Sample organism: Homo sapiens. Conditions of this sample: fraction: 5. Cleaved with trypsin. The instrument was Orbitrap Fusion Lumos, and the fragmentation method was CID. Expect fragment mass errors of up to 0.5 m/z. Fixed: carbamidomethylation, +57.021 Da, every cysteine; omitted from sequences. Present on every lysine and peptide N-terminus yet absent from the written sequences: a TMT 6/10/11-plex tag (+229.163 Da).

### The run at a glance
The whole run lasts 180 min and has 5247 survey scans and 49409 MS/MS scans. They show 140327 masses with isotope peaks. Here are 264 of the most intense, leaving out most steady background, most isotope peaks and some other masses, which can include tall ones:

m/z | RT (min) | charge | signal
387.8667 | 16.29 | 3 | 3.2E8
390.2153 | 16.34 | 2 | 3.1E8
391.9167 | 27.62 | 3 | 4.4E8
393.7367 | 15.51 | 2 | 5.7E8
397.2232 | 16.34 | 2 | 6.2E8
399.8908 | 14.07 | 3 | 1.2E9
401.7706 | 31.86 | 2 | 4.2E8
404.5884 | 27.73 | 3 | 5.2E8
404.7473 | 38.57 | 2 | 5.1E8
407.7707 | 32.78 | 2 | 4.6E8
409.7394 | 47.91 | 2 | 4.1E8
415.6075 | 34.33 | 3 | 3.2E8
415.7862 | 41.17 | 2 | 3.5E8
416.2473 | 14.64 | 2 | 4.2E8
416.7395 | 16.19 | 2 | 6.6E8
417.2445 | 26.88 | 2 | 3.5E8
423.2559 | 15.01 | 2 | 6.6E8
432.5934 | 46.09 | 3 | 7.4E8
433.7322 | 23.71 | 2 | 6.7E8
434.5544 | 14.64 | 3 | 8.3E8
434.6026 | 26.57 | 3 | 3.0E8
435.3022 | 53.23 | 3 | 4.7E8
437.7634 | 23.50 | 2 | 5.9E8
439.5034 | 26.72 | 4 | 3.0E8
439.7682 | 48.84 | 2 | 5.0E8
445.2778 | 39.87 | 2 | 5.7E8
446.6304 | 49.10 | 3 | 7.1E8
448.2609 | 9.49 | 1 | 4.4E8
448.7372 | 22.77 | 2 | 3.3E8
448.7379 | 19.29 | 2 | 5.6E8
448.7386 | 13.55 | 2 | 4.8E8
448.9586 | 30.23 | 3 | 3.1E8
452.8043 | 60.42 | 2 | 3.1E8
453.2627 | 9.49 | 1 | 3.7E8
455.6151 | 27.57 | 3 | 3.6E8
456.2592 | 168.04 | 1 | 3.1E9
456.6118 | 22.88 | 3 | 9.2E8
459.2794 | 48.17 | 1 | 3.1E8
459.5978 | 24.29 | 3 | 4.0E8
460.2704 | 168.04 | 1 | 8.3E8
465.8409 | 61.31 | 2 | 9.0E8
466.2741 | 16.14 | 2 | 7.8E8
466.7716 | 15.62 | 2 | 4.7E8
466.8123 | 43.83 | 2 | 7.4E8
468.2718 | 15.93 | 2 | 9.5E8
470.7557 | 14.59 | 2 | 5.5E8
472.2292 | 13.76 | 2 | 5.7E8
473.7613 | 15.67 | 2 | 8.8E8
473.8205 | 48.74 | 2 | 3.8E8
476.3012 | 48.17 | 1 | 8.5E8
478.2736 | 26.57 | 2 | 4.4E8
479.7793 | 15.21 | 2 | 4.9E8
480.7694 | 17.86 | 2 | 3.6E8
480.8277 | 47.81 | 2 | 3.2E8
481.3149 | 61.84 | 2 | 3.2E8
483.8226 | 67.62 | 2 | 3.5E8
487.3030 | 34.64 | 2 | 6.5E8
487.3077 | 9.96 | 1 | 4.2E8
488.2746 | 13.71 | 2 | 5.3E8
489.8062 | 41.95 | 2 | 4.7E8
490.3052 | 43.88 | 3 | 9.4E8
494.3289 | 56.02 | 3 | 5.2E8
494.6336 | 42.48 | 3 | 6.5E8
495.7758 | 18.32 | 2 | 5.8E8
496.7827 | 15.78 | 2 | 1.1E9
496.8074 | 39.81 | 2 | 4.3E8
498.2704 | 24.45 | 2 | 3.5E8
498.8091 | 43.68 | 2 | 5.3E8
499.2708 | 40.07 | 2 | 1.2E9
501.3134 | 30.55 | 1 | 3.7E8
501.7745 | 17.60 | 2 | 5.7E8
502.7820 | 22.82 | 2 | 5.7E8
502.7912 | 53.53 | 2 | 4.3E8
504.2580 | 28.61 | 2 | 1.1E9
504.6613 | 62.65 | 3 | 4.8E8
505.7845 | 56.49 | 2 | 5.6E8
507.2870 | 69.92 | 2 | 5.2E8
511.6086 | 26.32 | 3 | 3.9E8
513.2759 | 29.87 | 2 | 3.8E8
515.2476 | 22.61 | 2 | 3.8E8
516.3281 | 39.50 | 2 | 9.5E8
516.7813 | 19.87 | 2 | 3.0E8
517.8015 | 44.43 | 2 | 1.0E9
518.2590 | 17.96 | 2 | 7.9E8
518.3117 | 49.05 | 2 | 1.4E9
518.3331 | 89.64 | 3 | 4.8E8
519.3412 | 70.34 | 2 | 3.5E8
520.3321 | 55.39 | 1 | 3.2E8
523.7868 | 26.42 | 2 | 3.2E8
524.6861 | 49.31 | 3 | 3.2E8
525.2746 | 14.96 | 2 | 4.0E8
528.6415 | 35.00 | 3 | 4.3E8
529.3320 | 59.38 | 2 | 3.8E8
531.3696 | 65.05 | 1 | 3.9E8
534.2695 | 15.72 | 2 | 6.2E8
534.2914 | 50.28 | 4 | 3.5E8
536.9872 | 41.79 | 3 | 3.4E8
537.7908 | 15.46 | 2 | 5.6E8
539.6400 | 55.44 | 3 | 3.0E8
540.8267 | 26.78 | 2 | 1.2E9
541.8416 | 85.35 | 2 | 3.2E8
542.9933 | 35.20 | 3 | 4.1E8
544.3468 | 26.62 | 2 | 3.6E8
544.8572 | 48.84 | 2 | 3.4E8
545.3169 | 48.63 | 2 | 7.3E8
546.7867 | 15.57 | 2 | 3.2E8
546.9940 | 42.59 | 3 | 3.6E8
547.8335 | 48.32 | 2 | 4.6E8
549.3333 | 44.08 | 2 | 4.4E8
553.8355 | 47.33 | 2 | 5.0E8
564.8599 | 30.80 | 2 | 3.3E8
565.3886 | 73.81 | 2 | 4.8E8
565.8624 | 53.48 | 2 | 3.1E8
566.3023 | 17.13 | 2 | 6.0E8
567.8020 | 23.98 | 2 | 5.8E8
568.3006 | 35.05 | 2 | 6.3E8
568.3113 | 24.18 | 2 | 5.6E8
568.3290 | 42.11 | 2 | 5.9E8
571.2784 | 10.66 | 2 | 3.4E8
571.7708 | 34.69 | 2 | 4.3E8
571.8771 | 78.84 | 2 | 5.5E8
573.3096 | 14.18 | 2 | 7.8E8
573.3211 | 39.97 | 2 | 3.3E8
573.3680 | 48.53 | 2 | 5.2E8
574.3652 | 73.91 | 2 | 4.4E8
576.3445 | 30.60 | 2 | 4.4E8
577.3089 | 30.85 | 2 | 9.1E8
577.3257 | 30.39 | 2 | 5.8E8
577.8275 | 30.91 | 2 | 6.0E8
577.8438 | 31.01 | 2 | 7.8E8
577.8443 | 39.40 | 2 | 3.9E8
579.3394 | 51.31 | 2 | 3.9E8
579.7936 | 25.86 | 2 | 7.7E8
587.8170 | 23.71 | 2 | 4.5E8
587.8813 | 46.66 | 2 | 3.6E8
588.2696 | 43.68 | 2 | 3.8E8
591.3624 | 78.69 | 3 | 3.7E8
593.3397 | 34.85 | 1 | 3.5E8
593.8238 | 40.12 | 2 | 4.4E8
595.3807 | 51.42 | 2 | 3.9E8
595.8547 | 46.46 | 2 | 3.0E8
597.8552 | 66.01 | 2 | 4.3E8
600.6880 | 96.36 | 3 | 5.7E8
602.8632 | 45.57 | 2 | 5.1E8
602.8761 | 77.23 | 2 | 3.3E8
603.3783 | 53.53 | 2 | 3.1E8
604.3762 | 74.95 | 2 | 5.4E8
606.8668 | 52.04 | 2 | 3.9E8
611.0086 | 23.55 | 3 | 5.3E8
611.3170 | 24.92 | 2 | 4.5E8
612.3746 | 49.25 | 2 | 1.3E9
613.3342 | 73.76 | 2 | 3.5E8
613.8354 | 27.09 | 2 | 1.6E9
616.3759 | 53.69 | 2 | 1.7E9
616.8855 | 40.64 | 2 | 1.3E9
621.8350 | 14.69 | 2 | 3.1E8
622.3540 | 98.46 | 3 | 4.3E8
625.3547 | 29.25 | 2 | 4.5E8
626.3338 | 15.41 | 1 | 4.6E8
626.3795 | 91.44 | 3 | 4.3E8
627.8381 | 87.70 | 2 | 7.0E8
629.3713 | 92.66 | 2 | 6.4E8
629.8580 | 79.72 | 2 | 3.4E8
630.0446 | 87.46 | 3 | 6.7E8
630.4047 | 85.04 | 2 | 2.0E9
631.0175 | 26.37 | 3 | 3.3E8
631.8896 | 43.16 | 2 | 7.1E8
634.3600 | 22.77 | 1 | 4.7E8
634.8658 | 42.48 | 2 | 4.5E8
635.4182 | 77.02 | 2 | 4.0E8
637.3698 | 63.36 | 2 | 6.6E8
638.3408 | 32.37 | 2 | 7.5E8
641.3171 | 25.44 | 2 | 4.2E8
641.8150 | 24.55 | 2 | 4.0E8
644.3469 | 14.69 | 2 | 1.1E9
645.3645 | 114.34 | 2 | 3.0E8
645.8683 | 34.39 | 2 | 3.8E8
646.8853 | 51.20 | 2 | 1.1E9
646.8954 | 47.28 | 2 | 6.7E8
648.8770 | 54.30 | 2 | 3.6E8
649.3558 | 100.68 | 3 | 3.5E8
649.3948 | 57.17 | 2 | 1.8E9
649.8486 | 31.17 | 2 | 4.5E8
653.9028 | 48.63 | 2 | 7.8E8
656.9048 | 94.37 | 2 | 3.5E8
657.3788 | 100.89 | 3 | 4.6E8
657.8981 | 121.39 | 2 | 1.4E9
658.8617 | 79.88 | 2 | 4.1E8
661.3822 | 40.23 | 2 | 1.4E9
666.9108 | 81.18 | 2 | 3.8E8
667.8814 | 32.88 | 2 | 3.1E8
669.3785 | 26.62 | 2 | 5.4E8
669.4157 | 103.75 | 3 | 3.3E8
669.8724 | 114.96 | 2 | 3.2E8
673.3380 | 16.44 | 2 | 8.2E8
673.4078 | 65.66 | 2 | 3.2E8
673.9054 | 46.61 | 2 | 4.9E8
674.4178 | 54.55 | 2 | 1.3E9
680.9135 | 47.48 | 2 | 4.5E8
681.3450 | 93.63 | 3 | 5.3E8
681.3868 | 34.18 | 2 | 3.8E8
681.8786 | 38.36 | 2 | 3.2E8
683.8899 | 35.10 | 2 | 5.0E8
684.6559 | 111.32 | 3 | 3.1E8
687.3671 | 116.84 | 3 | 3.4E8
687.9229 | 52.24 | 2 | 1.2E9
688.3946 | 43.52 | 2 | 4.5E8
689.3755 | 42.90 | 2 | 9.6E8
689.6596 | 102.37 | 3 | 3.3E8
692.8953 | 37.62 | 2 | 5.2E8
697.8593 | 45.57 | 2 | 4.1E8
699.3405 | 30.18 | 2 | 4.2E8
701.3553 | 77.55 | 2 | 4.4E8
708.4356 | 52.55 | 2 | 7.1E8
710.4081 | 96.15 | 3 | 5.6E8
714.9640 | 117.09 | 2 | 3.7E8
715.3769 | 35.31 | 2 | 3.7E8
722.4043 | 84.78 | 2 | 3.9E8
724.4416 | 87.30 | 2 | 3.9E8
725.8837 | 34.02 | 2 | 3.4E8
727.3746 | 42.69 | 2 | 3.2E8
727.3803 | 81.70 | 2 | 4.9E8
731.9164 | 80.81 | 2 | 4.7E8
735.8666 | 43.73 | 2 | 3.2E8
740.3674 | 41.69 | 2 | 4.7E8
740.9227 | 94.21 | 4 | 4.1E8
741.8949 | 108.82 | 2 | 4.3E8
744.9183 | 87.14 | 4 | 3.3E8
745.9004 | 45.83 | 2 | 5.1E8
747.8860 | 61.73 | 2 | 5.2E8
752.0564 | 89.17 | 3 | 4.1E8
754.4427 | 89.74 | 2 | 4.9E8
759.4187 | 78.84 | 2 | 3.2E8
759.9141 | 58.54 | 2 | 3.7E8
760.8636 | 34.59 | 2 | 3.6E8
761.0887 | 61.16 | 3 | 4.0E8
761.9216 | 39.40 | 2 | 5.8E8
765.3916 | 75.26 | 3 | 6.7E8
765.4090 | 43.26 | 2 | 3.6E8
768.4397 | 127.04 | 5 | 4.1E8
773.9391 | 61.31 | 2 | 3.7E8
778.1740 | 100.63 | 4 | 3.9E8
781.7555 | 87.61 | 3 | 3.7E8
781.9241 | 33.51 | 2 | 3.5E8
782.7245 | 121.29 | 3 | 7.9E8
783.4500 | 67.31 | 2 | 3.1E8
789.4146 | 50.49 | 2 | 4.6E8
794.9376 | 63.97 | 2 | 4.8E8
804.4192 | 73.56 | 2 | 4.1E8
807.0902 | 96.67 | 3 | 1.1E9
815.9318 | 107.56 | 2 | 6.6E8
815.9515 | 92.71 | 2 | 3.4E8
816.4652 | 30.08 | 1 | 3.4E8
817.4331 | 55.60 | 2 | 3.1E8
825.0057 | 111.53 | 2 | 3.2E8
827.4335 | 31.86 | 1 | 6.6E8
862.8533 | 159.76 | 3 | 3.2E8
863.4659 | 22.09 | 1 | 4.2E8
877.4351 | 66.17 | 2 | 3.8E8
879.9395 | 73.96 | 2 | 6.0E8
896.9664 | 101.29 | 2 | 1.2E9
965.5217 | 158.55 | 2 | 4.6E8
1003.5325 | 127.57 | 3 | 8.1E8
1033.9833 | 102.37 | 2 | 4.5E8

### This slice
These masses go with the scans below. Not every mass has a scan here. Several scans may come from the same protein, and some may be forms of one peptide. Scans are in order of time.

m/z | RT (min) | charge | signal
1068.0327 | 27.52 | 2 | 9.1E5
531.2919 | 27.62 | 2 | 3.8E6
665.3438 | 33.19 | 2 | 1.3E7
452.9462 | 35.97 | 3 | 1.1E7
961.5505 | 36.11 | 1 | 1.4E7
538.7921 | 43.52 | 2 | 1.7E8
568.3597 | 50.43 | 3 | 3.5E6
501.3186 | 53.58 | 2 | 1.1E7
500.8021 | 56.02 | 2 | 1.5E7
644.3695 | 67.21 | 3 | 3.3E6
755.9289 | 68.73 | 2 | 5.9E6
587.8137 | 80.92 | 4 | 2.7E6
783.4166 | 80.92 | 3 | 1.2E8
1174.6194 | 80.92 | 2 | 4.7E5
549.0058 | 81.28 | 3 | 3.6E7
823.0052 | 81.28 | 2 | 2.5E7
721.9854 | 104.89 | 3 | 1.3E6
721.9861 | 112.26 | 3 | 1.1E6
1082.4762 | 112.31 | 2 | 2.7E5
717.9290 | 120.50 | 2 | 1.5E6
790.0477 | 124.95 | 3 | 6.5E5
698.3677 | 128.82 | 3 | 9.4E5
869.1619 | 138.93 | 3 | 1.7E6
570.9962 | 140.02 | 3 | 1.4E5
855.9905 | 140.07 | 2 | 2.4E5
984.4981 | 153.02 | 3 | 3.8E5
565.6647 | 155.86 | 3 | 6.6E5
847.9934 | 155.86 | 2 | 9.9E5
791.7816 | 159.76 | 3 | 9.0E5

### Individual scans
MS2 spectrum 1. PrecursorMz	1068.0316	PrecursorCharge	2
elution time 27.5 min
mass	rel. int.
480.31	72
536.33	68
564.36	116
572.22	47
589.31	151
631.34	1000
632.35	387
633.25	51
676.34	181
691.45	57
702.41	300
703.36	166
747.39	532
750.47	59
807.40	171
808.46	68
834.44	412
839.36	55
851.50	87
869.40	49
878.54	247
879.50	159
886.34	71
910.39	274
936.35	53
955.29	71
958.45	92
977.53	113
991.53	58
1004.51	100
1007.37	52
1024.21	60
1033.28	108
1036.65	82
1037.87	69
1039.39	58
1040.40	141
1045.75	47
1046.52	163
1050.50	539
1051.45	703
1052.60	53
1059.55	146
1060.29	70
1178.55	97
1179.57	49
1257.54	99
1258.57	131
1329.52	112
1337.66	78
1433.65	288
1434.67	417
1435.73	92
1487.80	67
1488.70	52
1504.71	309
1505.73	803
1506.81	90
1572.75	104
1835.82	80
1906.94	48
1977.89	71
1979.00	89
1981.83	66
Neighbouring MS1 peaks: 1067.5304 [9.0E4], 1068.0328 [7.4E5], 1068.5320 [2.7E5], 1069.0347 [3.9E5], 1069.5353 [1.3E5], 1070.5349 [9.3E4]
Peak annotations: 564.36 (y3 +STK); 750.47 (y5 +GE); 807.40 (y6 +G); 878.54 (y7 +A); 1178.55 (y10 +NGE); 1433.65 (y13 +PSA); 1504.71 (y14 +A); 631.34 (b5); 702.41 (b6 +A); 886.34 (b8 +PS); 1257.54 (b12); 676.34 (y4-NH3); 1046.52 (y9-H2O); 1487.80 (y14-NH3); 869.40 (b8-NH3); 632.35 (b5 13C); 703.36 (b6 13C); 808.46 (y6 13C); 879.50 (y7 13C); 1179.57 (y10 13C); 1488.70 (y14-NH3 13C)
Ranking:
* AGGTDAPSANGEAGGESTK (99%)
Protein: DnaJ homolog subfamily B member 12 (DNAJB12, Q9NXW2)

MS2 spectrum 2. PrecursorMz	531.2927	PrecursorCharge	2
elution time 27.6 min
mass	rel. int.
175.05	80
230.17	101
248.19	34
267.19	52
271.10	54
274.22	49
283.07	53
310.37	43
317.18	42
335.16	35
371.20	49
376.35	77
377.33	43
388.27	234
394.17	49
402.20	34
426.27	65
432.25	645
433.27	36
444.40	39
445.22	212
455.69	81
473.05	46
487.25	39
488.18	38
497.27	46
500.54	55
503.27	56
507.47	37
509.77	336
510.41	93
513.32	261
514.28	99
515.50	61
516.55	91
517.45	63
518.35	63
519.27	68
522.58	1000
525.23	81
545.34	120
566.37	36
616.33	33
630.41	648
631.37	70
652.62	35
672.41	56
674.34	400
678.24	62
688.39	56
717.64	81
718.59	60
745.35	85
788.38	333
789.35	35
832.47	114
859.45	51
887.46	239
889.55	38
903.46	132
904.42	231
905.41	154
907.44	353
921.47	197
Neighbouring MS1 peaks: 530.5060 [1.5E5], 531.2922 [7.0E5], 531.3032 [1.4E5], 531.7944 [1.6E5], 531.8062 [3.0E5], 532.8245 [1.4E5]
Peak annotations: 175.05 (y1 +R); 274.22 (y2 +V); 388.27 (y3 +N); 630.41 (y5 +LE); 745.35 (y6 +D); 317.18 (b1 +S); 432.25 (b2 +D); 545.34 (b3 +L); 674.34 (b4 +E); 788.38 (b5 +N); 887.46 (b6 +V); 371.20 (y3-NH3); 859.45 (a6); 522.58 (precursor-H2O 2+); 433.27 (b2 13C); 631.37 (y5 13C); 789.35 (b5 13C)
Ranking:
* SDLENVR (99%)
Protein: Sacsin (SACS, Q9NZJ4)

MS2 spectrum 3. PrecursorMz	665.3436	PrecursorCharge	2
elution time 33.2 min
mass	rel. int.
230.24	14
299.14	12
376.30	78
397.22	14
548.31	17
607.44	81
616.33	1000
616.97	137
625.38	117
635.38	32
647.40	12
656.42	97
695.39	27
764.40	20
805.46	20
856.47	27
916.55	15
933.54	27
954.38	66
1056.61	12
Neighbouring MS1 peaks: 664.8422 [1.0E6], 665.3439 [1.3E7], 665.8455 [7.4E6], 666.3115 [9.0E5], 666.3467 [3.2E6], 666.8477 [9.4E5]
Peak annotations: 376.30 (y1 +K); 548.31 (y3 +GD); 635.38 (y4 +S); 805.46 (y6 +GL); 933.54 (y7 +Q); 397.22 (b1 +S(+79.97)); 695.39 (b4 +QGL); 954.38 (b7 +SGD); 916.55 (y7-NH3); 764.40 (b5-H2O); 856.47 (b7-H3PO4); 616.33 (precursor-H3PO4 2+); 656.42 (precursor-H2O 2+)
Ranking:
* S(+79.97)QGLSGDK (99%)
Protein: Plakophilin-3 (PKP3, Q9Y446)

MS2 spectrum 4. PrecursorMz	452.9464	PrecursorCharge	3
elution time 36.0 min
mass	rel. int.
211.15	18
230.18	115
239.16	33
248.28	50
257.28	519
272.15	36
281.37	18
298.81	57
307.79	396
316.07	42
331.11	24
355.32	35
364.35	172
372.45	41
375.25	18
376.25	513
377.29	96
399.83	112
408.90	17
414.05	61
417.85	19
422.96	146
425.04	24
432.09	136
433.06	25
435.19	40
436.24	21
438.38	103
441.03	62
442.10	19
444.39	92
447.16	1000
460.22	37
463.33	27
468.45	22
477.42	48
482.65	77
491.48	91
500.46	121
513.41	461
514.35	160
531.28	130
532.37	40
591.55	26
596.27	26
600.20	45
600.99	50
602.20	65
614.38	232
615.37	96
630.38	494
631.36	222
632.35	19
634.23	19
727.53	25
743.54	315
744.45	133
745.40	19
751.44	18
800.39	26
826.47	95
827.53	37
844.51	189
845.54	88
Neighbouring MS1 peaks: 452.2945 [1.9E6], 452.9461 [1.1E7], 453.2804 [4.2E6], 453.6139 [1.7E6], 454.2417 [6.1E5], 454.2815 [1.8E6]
Peak annotations: 376.25 (y1 +K); 513.41 (y2 +H); 257.28 (y2 2+); 614.38 (y3 +T); 307.79 (y3 2+); 727.53 (y4 +L); 364.35 (y4 2+); 460.22 (b2 +TE); 531.28 (b3 +A); 630.38 (b4 +V); 743.54 (b5 +L); 844.51 (b6 +T); 422.96 (b6 2+); 491.48 (b7 2+ +H); 826.47 (y5 or b6-H2O); 447.16 (precursor-H2O 3+); 377.29 (y1 13C); 514.35 (y2 13C); 532.37 (b3 13C); 615.37 (y3 13C); 631.36 (b4 13C); 744.45 (b5 13C); 845.54 (b6 13C)
Ranking:
* TEAVLTHK (99%)
Protein: KAT8 regulatory NSL complex subunit 3 (KANSL3, Q9P2N6)

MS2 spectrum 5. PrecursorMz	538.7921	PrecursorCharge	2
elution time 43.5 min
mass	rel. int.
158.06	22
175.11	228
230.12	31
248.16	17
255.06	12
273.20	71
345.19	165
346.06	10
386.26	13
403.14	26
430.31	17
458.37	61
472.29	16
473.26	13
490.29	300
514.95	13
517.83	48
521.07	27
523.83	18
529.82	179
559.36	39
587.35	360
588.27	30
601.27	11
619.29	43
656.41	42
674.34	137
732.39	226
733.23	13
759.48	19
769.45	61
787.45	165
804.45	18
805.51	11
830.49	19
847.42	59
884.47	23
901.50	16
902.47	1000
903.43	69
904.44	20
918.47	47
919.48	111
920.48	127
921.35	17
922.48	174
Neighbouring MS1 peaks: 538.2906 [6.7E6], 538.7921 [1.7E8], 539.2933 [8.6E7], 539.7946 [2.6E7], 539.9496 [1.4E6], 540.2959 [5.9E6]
Peak annotations: 175.11 (y1 +R); 403.14 (y3 +LD); 490.29 (y4 +S); 619.29 (y5 +E); 732.39 (y6 +L); 345.19 (b1 +D); 458.37 (b2 +L); 587.35 (b3 +E); 674.34 (b4 +S); 787.45 (b5 +L); 902.47 (b6 +D); 158.06 (y1-NH3); 273.20 (y2-NH3); 656.41 (b4-H2O); 769.45 (b5-H2O); 884.47 (b6-H2O); 430.31 (a2); 559.36 (a3); 529.82 (precursor-H2O 2+); 588.27 (b3 13C); 733.23 (y6 13C); 903.43 (b6 13C)
Ranking:
* DLESLDR (99%)
Protein: Laminin subunit beta-3 (LAMB3, Q13751)

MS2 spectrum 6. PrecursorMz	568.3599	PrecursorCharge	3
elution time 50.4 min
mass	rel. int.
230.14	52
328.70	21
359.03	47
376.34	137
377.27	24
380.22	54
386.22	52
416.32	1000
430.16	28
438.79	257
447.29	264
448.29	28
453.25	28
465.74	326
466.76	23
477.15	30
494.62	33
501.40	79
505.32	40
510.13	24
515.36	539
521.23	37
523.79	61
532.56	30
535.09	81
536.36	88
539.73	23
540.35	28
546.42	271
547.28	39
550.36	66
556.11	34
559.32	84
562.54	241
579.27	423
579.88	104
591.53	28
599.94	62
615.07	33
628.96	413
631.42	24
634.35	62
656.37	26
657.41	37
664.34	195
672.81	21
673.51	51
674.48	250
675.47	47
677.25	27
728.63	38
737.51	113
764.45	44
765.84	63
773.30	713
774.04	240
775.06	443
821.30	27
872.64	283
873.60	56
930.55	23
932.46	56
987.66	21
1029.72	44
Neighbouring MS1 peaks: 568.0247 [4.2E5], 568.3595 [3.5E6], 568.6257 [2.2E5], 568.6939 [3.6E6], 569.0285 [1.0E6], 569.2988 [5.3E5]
Peak annotations: 376.34 (y1 +K); 447.29 (y2 +A); 546.42 (y3 +V); 674.48 (y4 +Q); 872.64 (y6 +VV); 987.66 (y7 +D); 416.32 (b3 2+ +EKD); 930.55 (b4 +V); 465.74 (b4 2+); 1029.72 (b5 +V); 515.36 (b5 2+); 579.27 (b6 2+ +Q); 628.96 (b7 2+ +V); 664.34 (b8 2+ +A); 562.54 (precursor-H2O 3+); 377.27 (y1 13C); 448.29 (y2 13C); 547.28 (y3 13C); 675.47 (y4 13C); 873.60 (y6 13C)
Ranking:
* EKDVVQVAK (99%)
Protein: Sacsin (SACS, Q9NZJ4)

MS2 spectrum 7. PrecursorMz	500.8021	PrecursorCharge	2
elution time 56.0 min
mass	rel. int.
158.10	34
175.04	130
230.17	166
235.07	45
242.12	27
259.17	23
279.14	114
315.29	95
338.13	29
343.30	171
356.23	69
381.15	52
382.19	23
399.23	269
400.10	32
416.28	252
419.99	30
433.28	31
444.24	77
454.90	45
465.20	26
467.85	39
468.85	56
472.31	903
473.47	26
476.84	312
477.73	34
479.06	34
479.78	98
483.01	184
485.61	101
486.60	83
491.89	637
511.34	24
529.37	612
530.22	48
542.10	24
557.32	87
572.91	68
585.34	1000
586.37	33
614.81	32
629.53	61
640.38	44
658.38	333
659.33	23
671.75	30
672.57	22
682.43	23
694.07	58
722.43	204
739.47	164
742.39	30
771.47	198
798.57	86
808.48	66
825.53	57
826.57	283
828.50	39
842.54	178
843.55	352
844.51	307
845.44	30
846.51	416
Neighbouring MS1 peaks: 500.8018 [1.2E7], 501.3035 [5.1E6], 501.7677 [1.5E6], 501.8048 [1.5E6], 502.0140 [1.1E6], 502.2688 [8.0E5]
Peak annotations: 175.04 (y1 +R); 416.28 (y4 +PGS); 529.37 (y5 +I); 658.38 (y6 +E); 343.30 (b1 +L); 472.31 (b2 +E); 585.34 (b3 +I); 682.43 (b4 +P); 739.47 (b5 +G); 826.57 (b6 +S); 158.10 (y1-NH3); 399.23 (y4-NH3); 511.34 (y5-H2O); 640.38 (y6-H2O); 808.48 (b6-H2O); 315.29 (a1); 444.24 (a2); 557.32 (a3); 491.89 (precursor-H2O 2+); 400.10 (y4-NH3 13C); 473.47 (b2 13C); 530.22 (y5 13C); 586.37 (b3 13C); 659.33 (y6 13C)
Ranking:
* LEIPGSR (85%)
* LELPGSR (10%)
These differ only by I and L, which have the same mass.
Protein: Tight junction-associated protein 1 (TJAP1, Q5JTD0) (or a close relative)

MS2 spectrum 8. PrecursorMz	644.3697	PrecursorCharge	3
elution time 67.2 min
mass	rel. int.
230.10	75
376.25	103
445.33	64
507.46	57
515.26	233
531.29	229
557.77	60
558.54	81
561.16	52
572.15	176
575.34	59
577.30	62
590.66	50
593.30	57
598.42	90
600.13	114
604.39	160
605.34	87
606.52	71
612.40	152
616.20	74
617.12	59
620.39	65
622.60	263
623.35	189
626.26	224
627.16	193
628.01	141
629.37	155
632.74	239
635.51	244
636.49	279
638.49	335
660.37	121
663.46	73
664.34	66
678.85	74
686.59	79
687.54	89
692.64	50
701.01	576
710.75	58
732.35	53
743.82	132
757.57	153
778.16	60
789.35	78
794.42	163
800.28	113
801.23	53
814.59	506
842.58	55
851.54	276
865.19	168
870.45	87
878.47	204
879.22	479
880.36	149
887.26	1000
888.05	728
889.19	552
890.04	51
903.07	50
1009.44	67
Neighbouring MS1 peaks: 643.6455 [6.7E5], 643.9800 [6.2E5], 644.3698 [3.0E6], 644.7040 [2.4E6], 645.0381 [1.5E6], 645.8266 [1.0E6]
Peak annotations: 531.29 (y4); 660.37 (y5 +E); 789.35 (y6 +E); 687.54 (y9 2+ +NKL); 743.82 (y10 2+ +I); 794.42 (y11 2+ +T); 445.33 (b2 +NT); 558.54 (b3 +I); 515.26 (b5 2+ +NK); 572.15 (b6 2+ +L); 636.49 (b7 2+ +E); 701.01 (b8 2+ +E); 757.57 (b9 2+ +L); 814.59 (b10 2+ +N); 879.22 (b11 2+ +E); 638.49 (precursor-H2O 3+)
Ranking:
* NTINKLEELNER (99%)
Protein: Tight junction-associated protein 1 (TJAP1, Q5JTD0)

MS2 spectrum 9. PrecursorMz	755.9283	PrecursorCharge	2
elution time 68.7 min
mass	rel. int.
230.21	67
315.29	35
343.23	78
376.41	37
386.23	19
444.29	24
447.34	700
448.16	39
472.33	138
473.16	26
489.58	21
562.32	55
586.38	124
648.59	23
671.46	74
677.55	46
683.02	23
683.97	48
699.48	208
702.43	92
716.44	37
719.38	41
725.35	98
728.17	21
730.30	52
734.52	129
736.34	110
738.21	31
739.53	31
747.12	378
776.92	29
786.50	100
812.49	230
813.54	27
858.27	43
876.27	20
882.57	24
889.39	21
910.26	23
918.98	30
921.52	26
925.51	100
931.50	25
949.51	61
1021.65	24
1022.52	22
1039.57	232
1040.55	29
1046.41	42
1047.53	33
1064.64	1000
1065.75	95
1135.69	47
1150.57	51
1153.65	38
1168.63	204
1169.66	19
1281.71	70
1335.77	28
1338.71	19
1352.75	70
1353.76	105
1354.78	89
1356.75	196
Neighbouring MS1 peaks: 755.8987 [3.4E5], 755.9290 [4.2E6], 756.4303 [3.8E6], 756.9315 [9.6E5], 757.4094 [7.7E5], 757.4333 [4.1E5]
Peak annotations: 376.41 (y1 +K); 447.34 (y2 +A); 562.32 (y3 +D); 725.35 (y4 +Y); 812.49 (y5 +S); 925.51 (y6 +L); 1039.57 (y7 +N); 1168.63 (y8 +E); 343.23 (b1 +I); 472.33 (b2 +E); 586.38 (b3 +N); 699.48 (b4 +L); 786.50 (b5 +S); 949.51 (b6 +Y); 1064.64 (b7 +D); 1135.69 (b8 +A); 1021.65 (y7-H2O); 1150.57 (y8-H2O); 931.50 (b6-H2O); 315.29 (a1); 444.29 (a2); 671.46 (a4); 921.52 (a6); 747.12 (precursor-H2O 2+); 448.16 (y2 13C); 473.16 (b2 13C); 813.54 (y5 13C); 1040.55 (y7 13C); 1065.75 (b7 13C); 1169.66 (y8 13C)
Ranking:
* IENLSYDAK (99%)
Protein: Sacsin (SACS, Q9NZJ4)

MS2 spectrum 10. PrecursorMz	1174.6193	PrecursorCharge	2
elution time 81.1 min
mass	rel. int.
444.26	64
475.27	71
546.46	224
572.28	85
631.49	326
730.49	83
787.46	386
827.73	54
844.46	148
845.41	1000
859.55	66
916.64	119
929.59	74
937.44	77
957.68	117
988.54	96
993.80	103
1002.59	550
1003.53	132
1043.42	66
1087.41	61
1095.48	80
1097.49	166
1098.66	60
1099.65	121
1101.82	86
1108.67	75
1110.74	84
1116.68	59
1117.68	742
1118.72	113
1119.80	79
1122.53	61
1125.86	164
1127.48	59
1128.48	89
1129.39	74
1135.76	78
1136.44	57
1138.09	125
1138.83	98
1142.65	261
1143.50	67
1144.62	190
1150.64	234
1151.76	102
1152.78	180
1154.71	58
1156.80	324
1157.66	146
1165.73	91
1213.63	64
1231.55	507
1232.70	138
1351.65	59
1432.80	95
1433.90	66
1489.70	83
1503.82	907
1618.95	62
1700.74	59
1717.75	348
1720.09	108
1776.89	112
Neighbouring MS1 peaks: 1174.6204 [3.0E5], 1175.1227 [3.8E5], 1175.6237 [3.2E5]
Peak annotations: 475.27 (y2 +VK); 631.49 (y3 +R); 859.55 (y5 +LD); 988.54 (y6 +E); 1117.68 (y7 +E); 1232.70 (y8 +D); 1432.80 (y10 +SL); 1503.82 (y11 +A); 1618.95 (y12 +D); 1720.09 (y13 +T); 1776.89 (y14 +G); 1002.59 (y16 2+ +VQ); 444.26 (b2 +DV); 572.28 (b3 +Q); 730.49 (b5 +GT); 845.41 (b6 +D); 916.64 (b7 +A); 1003.53 (b8 +S); 1116.68 (b9 +L); 1231.55 (b10 +D); 1489.70 (b12 +EE); 1717.75 (b14 +LD); 937.44 (b15 2+ +R); 993.80 (y16-H2O 2+); 1213.63 (b10-H2O); 1700.74 (b14-NH3); 1099.65 (y7-H2O or b9-NH3); 1165.73 (precursor-H2O 2+); 1118.72 (y7 13C); 1433.90 (y10 13C)
Ranking:
* DVQGTDASLDEELDRVK (99%)
Protein: Stomatin-like protein 2, mitochondrial (STOML2, Q9UJZ1)

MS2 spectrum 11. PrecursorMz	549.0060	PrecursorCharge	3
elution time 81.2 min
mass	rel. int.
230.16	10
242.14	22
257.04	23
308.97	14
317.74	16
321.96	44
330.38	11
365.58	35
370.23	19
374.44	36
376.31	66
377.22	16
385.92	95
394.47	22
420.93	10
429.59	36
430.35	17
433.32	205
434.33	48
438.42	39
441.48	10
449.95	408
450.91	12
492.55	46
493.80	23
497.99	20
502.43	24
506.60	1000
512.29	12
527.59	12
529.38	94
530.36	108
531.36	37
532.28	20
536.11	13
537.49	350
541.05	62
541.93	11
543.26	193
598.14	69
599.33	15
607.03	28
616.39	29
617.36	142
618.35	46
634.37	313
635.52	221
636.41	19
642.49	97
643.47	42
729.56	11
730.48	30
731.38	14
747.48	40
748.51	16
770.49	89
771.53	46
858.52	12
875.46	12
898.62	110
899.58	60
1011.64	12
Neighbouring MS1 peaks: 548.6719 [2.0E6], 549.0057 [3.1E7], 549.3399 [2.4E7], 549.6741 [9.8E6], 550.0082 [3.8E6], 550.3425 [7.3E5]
Peak annotations: 376.31 (y1 +K); 433.32 (y2 +G); 634.37 (y4 +SN); 747.48 (y5 +L); 374.44 (y5 2+); 438.42 (y6 2+ +Q); 502.43 (y7 2+ +Q); 529.38 (b3 +SIV); 642.49 (b4 +I); 770.49 (b5 +Q); 385.92 (b5 2+); 898.62 (b6 +Q); 449.95 (b6 2+); 1011.64 (b7 +L); 506.60 (b7 2+); 607.03 (b9 2+ +SN); 530.36 (y3-NH3); 616.39 (y4-H2O); 617.36 (y4-NH3); 730.48 (y5-NH3); 541.05 (b8-H2O 2+); 543.26 (precursor-H2O 3+); 377.22 (y1 13C); 434.33 (y2 13C); 531.36 (y3-NH3 13C); 618.35 (y4-NH3 13C); 643.47 (b4 13C); 731.38 (y5-NH3 13C); 748.51 (y5 13C); 771.53 (b5 13C); 899.58 (b6 13C)
Ranking:
* SIVIQQLSNGK (99%)
Protein: Dolichyl-diphosphooligosaccharide--protein glycosyltransferase 48 kDa subunit (DDOST, P39656)

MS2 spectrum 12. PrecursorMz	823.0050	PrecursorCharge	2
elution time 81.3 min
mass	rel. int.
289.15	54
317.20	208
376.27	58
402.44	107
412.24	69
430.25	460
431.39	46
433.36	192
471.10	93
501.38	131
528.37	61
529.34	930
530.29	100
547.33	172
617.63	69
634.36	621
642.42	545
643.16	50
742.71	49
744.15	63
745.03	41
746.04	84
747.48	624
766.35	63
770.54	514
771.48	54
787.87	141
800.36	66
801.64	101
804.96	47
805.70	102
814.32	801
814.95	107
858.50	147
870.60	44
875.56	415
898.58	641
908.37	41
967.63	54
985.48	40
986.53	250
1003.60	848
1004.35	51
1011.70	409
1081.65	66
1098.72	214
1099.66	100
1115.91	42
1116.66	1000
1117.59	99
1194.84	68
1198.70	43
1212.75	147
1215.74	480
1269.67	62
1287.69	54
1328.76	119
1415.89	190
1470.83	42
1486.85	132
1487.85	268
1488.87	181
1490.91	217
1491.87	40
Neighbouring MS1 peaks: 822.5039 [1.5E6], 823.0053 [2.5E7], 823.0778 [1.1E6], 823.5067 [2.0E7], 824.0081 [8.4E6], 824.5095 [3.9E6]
Same neutral mass as scan 11, at another charge and at about the same time. Shared peaks include scan 11's b4, b5, b6, b7, y1, y2, y4 and y5.
Peak annotations: 376.27 (y1 +K); 433.36 (y2 +G); 547.33 (y3 +N); 634.36 (y4 +S); 747.48 (y5 +L); 875.56 (y6 +Q); 1003.60 (y7 +Q); 1116.66 (y8 +I); 1215.74 (y9 +V); 1328.76 (y10 +I); 317.20 (b1 +S); 430.25 (b2 +I); 529.34 (b3 +V); 642.42 (b4 +I); 770.54 (b5 +Q); 898.58 (b6 +Q); 1011.70 (b7 +L); 1098.72 (b8 +S); 1212.75 (b9 +N); 1269.67 (b10 +G); 858.50 (y6-NH3); 985.48 (y7-H2O); 986.53 (y7-NH3); 1198.70 (y9-NH3); 412.24 (b2-H2O); 1081.65 (b8-NH3); 1194.84 (b9-H2O); 289.15 (a1); 402.44 (a2); 501.38 (a3); 870.60 (a6); 814.32 (precursor-H2O 2+); 431.39 (b2 13C); 771.48 (b5 13C); 1117.59 (y8 13C)
Ranking:
* SIVIQQLSNGK (99%)
Protein: Dolichyl-diphosphooligosaccharide--protein glycosyltransferase 48 kDa subunit (DDOST, P39656)

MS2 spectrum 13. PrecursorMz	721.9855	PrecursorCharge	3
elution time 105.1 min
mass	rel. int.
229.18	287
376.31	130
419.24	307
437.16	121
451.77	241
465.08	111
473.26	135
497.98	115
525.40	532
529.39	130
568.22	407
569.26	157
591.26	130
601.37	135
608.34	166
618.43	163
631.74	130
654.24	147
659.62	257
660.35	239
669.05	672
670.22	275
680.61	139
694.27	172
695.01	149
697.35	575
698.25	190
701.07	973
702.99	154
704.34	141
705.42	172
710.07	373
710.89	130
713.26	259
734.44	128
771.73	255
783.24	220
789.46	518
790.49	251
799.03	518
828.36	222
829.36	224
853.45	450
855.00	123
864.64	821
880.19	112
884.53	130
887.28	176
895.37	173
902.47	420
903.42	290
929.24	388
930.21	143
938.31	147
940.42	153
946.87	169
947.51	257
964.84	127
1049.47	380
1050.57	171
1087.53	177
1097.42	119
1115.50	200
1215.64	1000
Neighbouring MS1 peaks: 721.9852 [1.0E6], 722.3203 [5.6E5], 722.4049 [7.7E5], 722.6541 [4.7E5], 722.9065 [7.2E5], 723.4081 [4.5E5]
Peak annotations: 437.16 (y3 +M(+15.99)DR); 568.22 (y4 +M); 697.35 (y5 +E); 828.36 (y6 +M); 929.24 (y7 +T); 1115.50 (y9 +GE); 631.74 (y10 2+ +F); 660.35 (b4); 789.46 (b5 +E); 902.47 (b6 +L); 1049.47 (b7 +F); 525.40 (b7 2+); 618.43 (b9 2+ +GE); 669.05 (b10 2+ +T); 734.44 (b11 2+ +M); 799.03 (b12 2+ +E); 864.64 (b13 2+ +M); 938.31 (b14 2+ +M(+15.99)); 884.53 (b6-H2O); 569.26 (y4 13C); 698.25 (y5 13C); 790.49 (b5 13C); 903.42 (b6 13C); 930.21 (y7 13C); 1050.57 (b7 13C)
Ranking:
* TEAEELFGETMEMM(+15.99)DR (95%)
* TEAEELFGETMEM(+15.99)MDR (5%)
The fragments leave the site open.
Protein: Laminin subunit beta-3 (LAMB3, Q13751)

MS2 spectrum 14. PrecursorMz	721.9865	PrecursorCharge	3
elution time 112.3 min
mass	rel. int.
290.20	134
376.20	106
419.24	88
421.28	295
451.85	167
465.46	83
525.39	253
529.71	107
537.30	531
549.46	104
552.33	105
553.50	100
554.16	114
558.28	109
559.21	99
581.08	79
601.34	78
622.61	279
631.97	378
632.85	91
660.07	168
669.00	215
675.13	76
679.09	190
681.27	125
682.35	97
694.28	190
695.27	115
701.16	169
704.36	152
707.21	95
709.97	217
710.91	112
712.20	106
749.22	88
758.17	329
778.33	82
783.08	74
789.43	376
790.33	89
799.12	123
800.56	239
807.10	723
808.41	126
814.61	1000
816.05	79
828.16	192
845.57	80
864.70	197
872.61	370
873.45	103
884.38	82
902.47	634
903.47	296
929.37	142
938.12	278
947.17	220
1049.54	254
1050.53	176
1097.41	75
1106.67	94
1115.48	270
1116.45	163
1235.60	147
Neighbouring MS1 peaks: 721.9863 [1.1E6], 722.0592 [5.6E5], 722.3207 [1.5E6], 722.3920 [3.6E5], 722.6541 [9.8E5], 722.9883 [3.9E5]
Same precursor as scan 13, but 7 min later. A modification may sit on another residue here, which would move the fragments between the two sites. The peaks in common include that scan's b5, b6, b7, b10 2+, b14 2+, y7, y9 and y10 2+.
Peak annotations: 290.20 (y2 +DR); 421.28 (y3 +M); 552.33 (y4 +M); 681.27 (y5 +E); 929.37 (y7 +TM(+15.99)); 529.71 (y8 2+ +E); 1115.48 (y9 +G); 558.28 (y9 2+); 631.97 (y10 2+ +F); 789.43 (b5); 902.47 (b6 +L); 1049.54 (b7 +F); 1106.67 (b8 +G); 1235.60 (b9 +E); 669.00 (b10 2+ +T); 807.10 (b12 2+ +M(+15.99)E); 872.61 (b13 2+ +M); 938.12 (b14 2+ +M); 1097.41 (y9-H2O); 660.07 (b10-H2O 2+); 790.33 (b5 13C); 903.47 (b6 13C); 1050.53 (b7 13C); 1116.45 (y9 13C)
Ranking:
* TEAEELFGETM(+15.99)EMMDR (98%)
Protein: Laminin subunit beta-3 (LAMB3, Q13751)

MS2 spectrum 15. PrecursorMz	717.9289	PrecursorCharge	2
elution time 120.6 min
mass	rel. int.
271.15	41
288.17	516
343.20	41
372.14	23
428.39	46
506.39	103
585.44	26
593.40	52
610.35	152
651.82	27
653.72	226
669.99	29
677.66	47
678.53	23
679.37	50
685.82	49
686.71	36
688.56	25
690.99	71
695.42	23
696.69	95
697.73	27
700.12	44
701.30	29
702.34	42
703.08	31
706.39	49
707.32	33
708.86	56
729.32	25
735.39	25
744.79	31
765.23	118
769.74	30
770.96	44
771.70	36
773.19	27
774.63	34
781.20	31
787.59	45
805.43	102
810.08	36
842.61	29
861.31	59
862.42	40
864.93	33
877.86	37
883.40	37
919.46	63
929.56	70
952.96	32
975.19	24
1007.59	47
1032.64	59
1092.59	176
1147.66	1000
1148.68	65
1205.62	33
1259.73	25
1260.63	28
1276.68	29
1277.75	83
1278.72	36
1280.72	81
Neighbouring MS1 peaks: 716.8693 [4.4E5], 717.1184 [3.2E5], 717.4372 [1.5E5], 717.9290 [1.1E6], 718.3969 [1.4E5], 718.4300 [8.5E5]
Peak annotations: 288.17 (y2 +LR); 729.32 (y6); 842.61 (y7 +L); 929.56 (y8 +S); 1092.59 (y9 +Y); 343.20 (b1 +L); 506.39 (b2 +Y); 593.40 (b3 +S); 706.39 (b4 +L); 805.43 (b5 +V); 919.46 (b6 +N); 1032.64 (b7 +L); 1147.66 (b8 +D); 271.15 (y2-NH3); 688.56 (b4-H2O); 1148.68 (b8 13C)
Ranking:
* LYSLVNLDLR (99%)
Protein: Nischarin (NISCH, Q9Y2I1)

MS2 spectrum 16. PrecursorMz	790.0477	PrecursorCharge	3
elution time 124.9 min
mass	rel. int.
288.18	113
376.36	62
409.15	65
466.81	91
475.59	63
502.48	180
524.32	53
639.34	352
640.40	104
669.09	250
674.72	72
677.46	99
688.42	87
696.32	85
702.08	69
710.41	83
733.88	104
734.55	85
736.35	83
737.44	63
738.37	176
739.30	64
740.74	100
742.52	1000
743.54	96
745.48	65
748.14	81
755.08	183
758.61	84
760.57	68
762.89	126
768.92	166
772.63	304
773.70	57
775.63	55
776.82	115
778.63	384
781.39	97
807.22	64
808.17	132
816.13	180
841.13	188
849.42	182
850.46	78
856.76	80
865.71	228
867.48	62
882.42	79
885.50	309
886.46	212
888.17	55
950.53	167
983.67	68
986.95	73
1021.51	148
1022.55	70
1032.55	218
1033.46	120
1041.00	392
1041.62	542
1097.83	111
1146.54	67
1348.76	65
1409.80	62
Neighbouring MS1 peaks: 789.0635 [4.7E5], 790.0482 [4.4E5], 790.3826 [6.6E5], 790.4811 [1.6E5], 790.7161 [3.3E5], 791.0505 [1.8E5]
Peak annotations: 409.15 (y3 +YAR); 524.32 (y4 +D); 639.34 (y5 +D); 738.37 (y6 +V); 885.50 (y7 +F); 1032.55 (y8 +F); 1146.54 (y9 +N); 760.57 (y13 2+); 736.35 (b4); 849.42 (b5 +L); 950.53 (b6 +T); 1021.51 (b7 +A); 669.09 (b10 2+ +SNN); 742.52 (b11 2+ +F); 816.13 (b12 2+ +F); 1097.83 (b17 2+); 867.48 (y7-H2O); 865.71 (b13 2+ or y15-H2O 2+); 640.40 (y5 13C); 739.30 (y6 13C); 850.46 (b5 13C); 886.46 (y7 13C); 1022.55 (b7 13C); 1033.46 (y8 13C)
Ranking:
* DYLDLTASNNFFVDDYAR (99%)
Protein: UDP-glucose:glycoprotein glucosyltransferase 1 (UGGT1, Q9NYU2)

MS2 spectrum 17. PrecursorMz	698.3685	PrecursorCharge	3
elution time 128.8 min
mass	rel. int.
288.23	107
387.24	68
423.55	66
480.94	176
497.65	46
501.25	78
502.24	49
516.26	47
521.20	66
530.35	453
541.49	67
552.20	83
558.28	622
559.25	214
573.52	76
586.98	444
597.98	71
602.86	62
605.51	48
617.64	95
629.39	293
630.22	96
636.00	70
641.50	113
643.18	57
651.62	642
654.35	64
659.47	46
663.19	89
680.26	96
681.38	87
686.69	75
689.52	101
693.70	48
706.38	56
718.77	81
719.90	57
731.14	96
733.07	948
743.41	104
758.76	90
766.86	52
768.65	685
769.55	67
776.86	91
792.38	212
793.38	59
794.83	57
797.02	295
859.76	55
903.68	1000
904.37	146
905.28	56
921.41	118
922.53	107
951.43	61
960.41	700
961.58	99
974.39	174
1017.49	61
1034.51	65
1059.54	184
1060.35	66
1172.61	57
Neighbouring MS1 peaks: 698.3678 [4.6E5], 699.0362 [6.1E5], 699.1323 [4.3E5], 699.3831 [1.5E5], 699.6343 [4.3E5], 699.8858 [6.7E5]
Peak annotations: 288.23 (y2 +IR); 387.24 (y3 +V); 501.25 (y4 +N); 558.28 (y5 +G); 629.39 (y6 +A); 792.38 (y7 +Y); 921.41 (y8 +E); 1034.51 (y9 +I); 960.41 (b7); 1059.54 (b8 +V); 530.35 (b8 2+); 1172.61 (b9 +I); 586.98 (b9 2+); 651.62 (b10 2+ +E); 733.07 (b11 2+ +Y); 768.65 (b12 2+ +A); 797.02 (b13 2+ +G); 903.68 (b15 2+ +NV); 904.37 (y8-NH3); 1017.49 (y9-NH3); 521.20 (b8-H2O 2+); 559.25 (y5 13C); 630.22 (y6 13C); 793.38 (y7 13C); 905.28 (y8-NH3 13C); 961.58 (b7 13C); 1060.35 (b8 13C)
Ranking:
* NIDAGEMVIEYAGNVIR (99%)
Protein: Histone-lysine N-methyltransferase 2A (KMT2A, Q03164)

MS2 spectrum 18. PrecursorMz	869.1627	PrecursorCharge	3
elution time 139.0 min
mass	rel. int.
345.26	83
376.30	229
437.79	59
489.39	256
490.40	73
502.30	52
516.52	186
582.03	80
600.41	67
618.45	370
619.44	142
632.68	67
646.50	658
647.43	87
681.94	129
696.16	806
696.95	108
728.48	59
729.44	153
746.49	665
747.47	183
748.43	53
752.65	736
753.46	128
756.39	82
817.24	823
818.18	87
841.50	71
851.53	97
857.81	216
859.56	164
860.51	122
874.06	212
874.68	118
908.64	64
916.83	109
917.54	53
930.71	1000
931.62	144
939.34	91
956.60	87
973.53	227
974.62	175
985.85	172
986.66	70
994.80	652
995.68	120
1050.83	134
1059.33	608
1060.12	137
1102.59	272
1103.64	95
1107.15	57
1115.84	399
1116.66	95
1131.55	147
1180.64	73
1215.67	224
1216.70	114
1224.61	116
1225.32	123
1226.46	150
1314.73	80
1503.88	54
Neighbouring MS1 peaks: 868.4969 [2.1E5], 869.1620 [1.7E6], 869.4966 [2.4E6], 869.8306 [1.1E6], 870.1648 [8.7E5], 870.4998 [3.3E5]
Peak annotations: 376.30 (y1 +K); 489.39 (y2 +L); 618.45 (y3 +E); 746.49 (y4 +Q); 859.56 (y5 +L); 973.53 (y6 +N); 1102.59 (y7 +E); 1215.67 (y8 +L); 1314.73 (y9 +V); 1131.55 (y15 2+); 345.26 (b1 +D); 516.52 (b5 2+); 582.03 (b6 2+ +M); 646.50 (b7 2+ +E); 696.16 (b8 2+ +V); 1503.88 (b9 +L); 752.65 (b9 2+); 817.24 (b10 2+ +E); 874.06 (b11 2+ +N); 930.71 (b12 2+ +L); 994.80 (b13 2+ +Q); 1059.33 (b14 2+ +E); 1115.84 (b15 2+ +L); 600.41 (y3-H2O); 728.48 (y4-H2O); 729.44 (y4-NH3); 841.50 (y5-H2O); 956.60 (y6-NH3); 490.40 (y2 13C); 619.44 (y3 13C); 747.47 (y4 13C); 974.62 (y6 13C); 1103.64 (y7 13C); 1216.70 (y8 13C)
Ranking:
* DSKLEMEVLENLQELK (99%)
Protein: Splicing factor YJU2 (YJU2, Q9BW85)

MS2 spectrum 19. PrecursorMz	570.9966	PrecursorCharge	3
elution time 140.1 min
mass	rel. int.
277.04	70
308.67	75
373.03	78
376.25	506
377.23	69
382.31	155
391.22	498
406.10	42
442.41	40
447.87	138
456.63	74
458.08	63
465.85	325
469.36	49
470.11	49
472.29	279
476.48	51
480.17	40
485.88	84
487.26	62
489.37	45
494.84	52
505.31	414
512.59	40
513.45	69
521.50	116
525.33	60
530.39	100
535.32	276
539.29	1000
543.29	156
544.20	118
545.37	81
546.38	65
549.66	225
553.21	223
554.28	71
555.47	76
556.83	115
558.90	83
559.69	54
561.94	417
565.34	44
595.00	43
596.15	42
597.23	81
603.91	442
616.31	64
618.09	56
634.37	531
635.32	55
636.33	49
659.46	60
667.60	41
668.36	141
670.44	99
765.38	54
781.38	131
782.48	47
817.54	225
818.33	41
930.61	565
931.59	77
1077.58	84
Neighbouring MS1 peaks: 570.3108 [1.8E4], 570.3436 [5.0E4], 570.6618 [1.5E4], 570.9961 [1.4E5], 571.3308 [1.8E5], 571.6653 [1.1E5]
Peak annotations: 376.25 (y1 +K); 505.31 (y2 +E); 634.37 (y3 +E); 781.38 (y4 +M(+15.99)); 391.22 (y4 2+); 447.87 (y5 2+ +L); 521.50 (y6 2+ +F); 442.41 (b2 +VL); 555.47 (b3 +L); 670.44 (b4 +D); 817.54 (b5 +F); 930.61 (b6 +L); 465.85 (b6 2+); 1077.58 (b7 +M(+15.99)); 539.29 (b7 2+); 603.91 (b8 2+ +E); 668.36 (b9 2+ +E); 616.31 (y3-H2O); 530.39 (b7-H2O 2+); 377.23 (y1 13C); 782.48 (y4 13C); 931.59 (b6 13C)
Ranking:
* VLLDFLM(+15.99)EEK (99%)
Protein: Gamma-tubulin complex component 2 (TUBGCP2, Q9BSJ2)

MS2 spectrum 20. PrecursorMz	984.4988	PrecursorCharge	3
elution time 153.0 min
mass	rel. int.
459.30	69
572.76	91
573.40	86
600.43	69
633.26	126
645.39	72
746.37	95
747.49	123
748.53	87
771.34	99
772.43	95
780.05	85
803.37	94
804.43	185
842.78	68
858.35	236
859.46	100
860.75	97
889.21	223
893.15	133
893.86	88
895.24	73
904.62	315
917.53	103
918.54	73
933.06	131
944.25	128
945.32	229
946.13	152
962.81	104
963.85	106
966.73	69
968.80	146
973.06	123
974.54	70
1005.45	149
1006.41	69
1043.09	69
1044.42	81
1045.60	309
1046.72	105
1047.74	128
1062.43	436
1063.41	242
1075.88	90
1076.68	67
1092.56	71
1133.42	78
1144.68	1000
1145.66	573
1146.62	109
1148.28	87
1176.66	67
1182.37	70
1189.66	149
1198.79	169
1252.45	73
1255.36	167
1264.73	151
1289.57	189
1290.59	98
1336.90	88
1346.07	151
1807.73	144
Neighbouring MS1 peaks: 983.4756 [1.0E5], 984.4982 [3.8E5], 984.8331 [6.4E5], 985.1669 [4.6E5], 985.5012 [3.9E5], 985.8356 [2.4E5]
Peak annotations: 771.34 (y6); 858.35 (y7 +S); 1005.45 (y8 +F); 1062.43 (y9 +G); 1289.57 (y12 +GGL); 645.39 (y12 2+); 1807.73 (y16); 904.62 (y16 2+); 1176.66 (y21 2+); 600.43 (b4); 747.49 (b5 +F); 804.43 (b6 +G); 917.53 (b7 +L); 1045.60 (b8 +Q); 1144.68 (b9 +V); 860.75 (b14 2+); 889.21 (b15 2+ +G); 1047.74 (b18 2+ +LGF); 1148.28 (b20 2+ +SN); 1198.79 (b21 2+ +T); 1346.07 (b23 2+ +MY); 1044.42 (y9-H2O); 895.24 (y16-H2O 2+); 1252.45 (y23-H2O 2+); 1189.66 (b21-H2O 2+); 1255.36 (b22-H2O 2+); 1336.90 (b23-H2O 2+); 459.30 (a3); 859.46 (y7 13C); 918.54 (b7 13C); 1006.41 (y8 13C); 1046.72 (b8 13C); 1063.41 (y9 13C); 1145.66 (b9 13C); 1290.59 (y12 13C)
Ranking:
* SLGLFGLQVPEEYGGLGFSNTMYSR (90%)
Protein: Complex I assembly factor ACAD9, mitochondrial (ACAD9, Q9H845)

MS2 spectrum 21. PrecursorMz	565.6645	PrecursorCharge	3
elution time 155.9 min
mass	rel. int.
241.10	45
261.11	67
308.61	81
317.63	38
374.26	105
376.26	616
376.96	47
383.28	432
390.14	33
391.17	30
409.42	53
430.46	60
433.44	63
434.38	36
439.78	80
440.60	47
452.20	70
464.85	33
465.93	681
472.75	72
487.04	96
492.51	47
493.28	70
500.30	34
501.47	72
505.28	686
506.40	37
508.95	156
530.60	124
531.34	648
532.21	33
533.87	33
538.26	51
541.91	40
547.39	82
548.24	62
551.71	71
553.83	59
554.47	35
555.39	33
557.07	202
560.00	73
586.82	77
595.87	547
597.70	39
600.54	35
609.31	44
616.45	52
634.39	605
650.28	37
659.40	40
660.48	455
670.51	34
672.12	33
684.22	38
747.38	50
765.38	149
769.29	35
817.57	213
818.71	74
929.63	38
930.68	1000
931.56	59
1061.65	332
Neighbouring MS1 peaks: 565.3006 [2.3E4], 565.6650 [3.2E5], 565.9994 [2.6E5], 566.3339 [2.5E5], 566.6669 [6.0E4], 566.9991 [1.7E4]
Compared with scan 19, this peptide measures about 16.00 Da lighter. Shared peaks include scan 19's b4, b5, b6, b6 2+, y1, y2 and y3. Shifted by that mass, divided by the ion's charge: that scan's b7 to 1061.65, b7 2+ to 531.34, b8 2+ to 595.87, b9 2+ to 660.48, y4 to 765.38.
Peak annotations: 376.26 (y1 +K); 505.28 (y2 +E); 634.39 (y3 +E); 765.38 (y4 +M); 383.28 (y4 2+); 439.78 (y5 2+ +L); 670.51 (b4); 817.57 (b5 +F); 409.42 (b5 2+); 930.68 (b6 +L); 465.93 (b6 2+); 1061.65 (b7 +M); 531.34 (b7 2+); 595.87 (b8 2+ +E); 660.48 (b9 2+ +E); 616.45 (y3-H2O); 747.38 (y4-H2O); 506.40 (y2 13C); 818.71 (b5 13C); 931.56 (b6 13C)
Ranking:
* VLLDFLMEEK (99%)
Protein: Gamma-tubulin complex component 2 (TUBGCP2, Q9BSJ2)

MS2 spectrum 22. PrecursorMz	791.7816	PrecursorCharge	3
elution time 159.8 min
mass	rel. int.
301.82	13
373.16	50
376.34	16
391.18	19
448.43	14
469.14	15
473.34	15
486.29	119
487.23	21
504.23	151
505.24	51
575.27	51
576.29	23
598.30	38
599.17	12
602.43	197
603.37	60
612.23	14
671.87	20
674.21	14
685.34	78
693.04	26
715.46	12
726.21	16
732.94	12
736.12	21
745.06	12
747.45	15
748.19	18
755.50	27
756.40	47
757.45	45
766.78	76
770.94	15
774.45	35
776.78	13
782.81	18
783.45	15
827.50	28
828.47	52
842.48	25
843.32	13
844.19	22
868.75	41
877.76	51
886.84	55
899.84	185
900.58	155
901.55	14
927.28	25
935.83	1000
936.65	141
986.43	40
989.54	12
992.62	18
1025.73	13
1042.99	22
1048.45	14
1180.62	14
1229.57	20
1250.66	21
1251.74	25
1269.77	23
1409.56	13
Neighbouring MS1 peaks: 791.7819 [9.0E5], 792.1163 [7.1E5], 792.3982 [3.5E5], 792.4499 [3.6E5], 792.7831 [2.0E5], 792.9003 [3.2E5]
Peak annotations: 900.58 (y8); 486.29 (y9 2+ +A); 774.45 (y15 2+); 736.12 (b13 2+); 828.47 (b15 2+ +GQ); 598.30 (y5-H2O); 1251.74 (b11-NH3); 755.50 (b14-H2O 2+); 599.17 (y5-H2O 13C); 901.55 (y8 13C)
Ranking:
* GVLPRAGGAFLMAGQVAEQLR with an M+3 precursor (95%)
Protein: Laminin subunit beta-3 (LAMB3, Q13751)

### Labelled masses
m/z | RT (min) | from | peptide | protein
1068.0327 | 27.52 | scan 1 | AGGTDAPSANGEAGGESTK | DNAJB12
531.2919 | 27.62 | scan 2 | SDLENVR | SACS
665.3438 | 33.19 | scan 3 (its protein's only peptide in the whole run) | S(+79.97)QGLSGDK | PKP3 (rests on one peptide)
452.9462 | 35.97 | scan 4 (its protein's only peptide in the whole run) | TEAVLTHK | KANSL3 (rests on one peptide)
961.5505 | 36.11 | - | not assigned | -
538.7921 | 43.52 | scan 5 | DLESLDR | LAMB3
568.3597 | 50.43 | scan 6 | EKDVVQVAK | SACS
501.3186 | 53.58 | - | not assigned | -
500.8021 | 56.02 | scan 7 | LEIPGSR | TJAP1 (or a close relative)
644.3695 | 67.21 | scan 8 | NTINKLEELNER | TJAP1
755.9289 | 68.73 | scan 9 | IENLSYDAK | SACS
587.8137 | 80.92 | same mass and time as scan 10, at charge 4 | DVQGTDASLDEELDRVK | STOML2
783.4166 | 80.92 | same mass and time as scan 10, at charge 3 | DVQGTDASLDEELDRVK | STOML2
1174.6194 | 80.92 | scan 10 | DVQGTDASLDEELDRVK | STOML2
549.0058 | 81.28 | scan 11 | SIVIQQLSNGK | DDOST
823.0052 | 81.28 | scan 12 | SIVIQQLSNGK | DDOST
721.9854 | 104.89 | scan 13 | TEAEELFGETMEMM(+15.99)DR (site uncertain) | LAMB3
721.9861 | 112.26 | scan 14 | TEAEELFGETM(+15.99)EMMDR | LAMB3
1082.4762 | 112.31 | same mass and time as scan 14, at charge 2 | TEAEELFGETM(+15.99)EMMDR | LAMB3
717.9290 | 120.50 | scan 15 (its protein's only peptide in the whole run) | LYSLVNLDLR | NISCH (rests on one peptide)
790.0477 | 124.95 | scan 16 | DYLDLTASNNFFVDDYAR | UGGT1
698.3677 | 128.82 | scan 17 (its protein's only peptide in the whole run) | NIDAGEMVIEYAGNVIR | KMT2A (rests on one peptide)
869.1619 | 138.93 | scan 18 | DSKLEMEVLENLQELK | YJU2
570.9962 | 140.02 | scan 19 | VLLDFLM(+15.99)EEK | TUBGCP2
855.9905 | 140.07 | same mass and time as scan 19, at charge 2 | VLLDFLM(+15.99)EEK | TUBGCP2
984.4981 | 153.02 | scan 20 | SLGLFGLQVPEEYGGLGFSNTMYSR | ACAD9
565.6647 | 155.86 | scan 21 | VLLDFLMEEK | TUBGCP2
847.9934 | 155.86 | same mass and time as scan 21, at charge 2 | VLLDFLMEEK | TUBGCP2
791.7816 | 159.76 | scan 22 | GVLPRAGGAFLMAGQVAEQLR with an M+3 precursor | LAMB3

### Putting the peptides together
- Scans 2, 6 and 9: 3 peptides of Sacsin (SACS, Q9NZJ4). These scans cover residues 1100-1108, 3485-3493 and 3897-3903 of its 4579 residues.
- Scans 5, 13, 14 and 22: 3 peptides of Laminin subunit beta-3 (LAMB3, Q13751). These scans cover residues 681-687, 820-840 and 1110-1125 of its 1172 residues.
- Scans 7 and 8: 2 peptides of Tight junction-associated protein 1 (TJAP1, Q5JTD0). These scans cover residues 23-29 and 156-167 of its 557 residues. 1 of the peptides could also come from a close relative.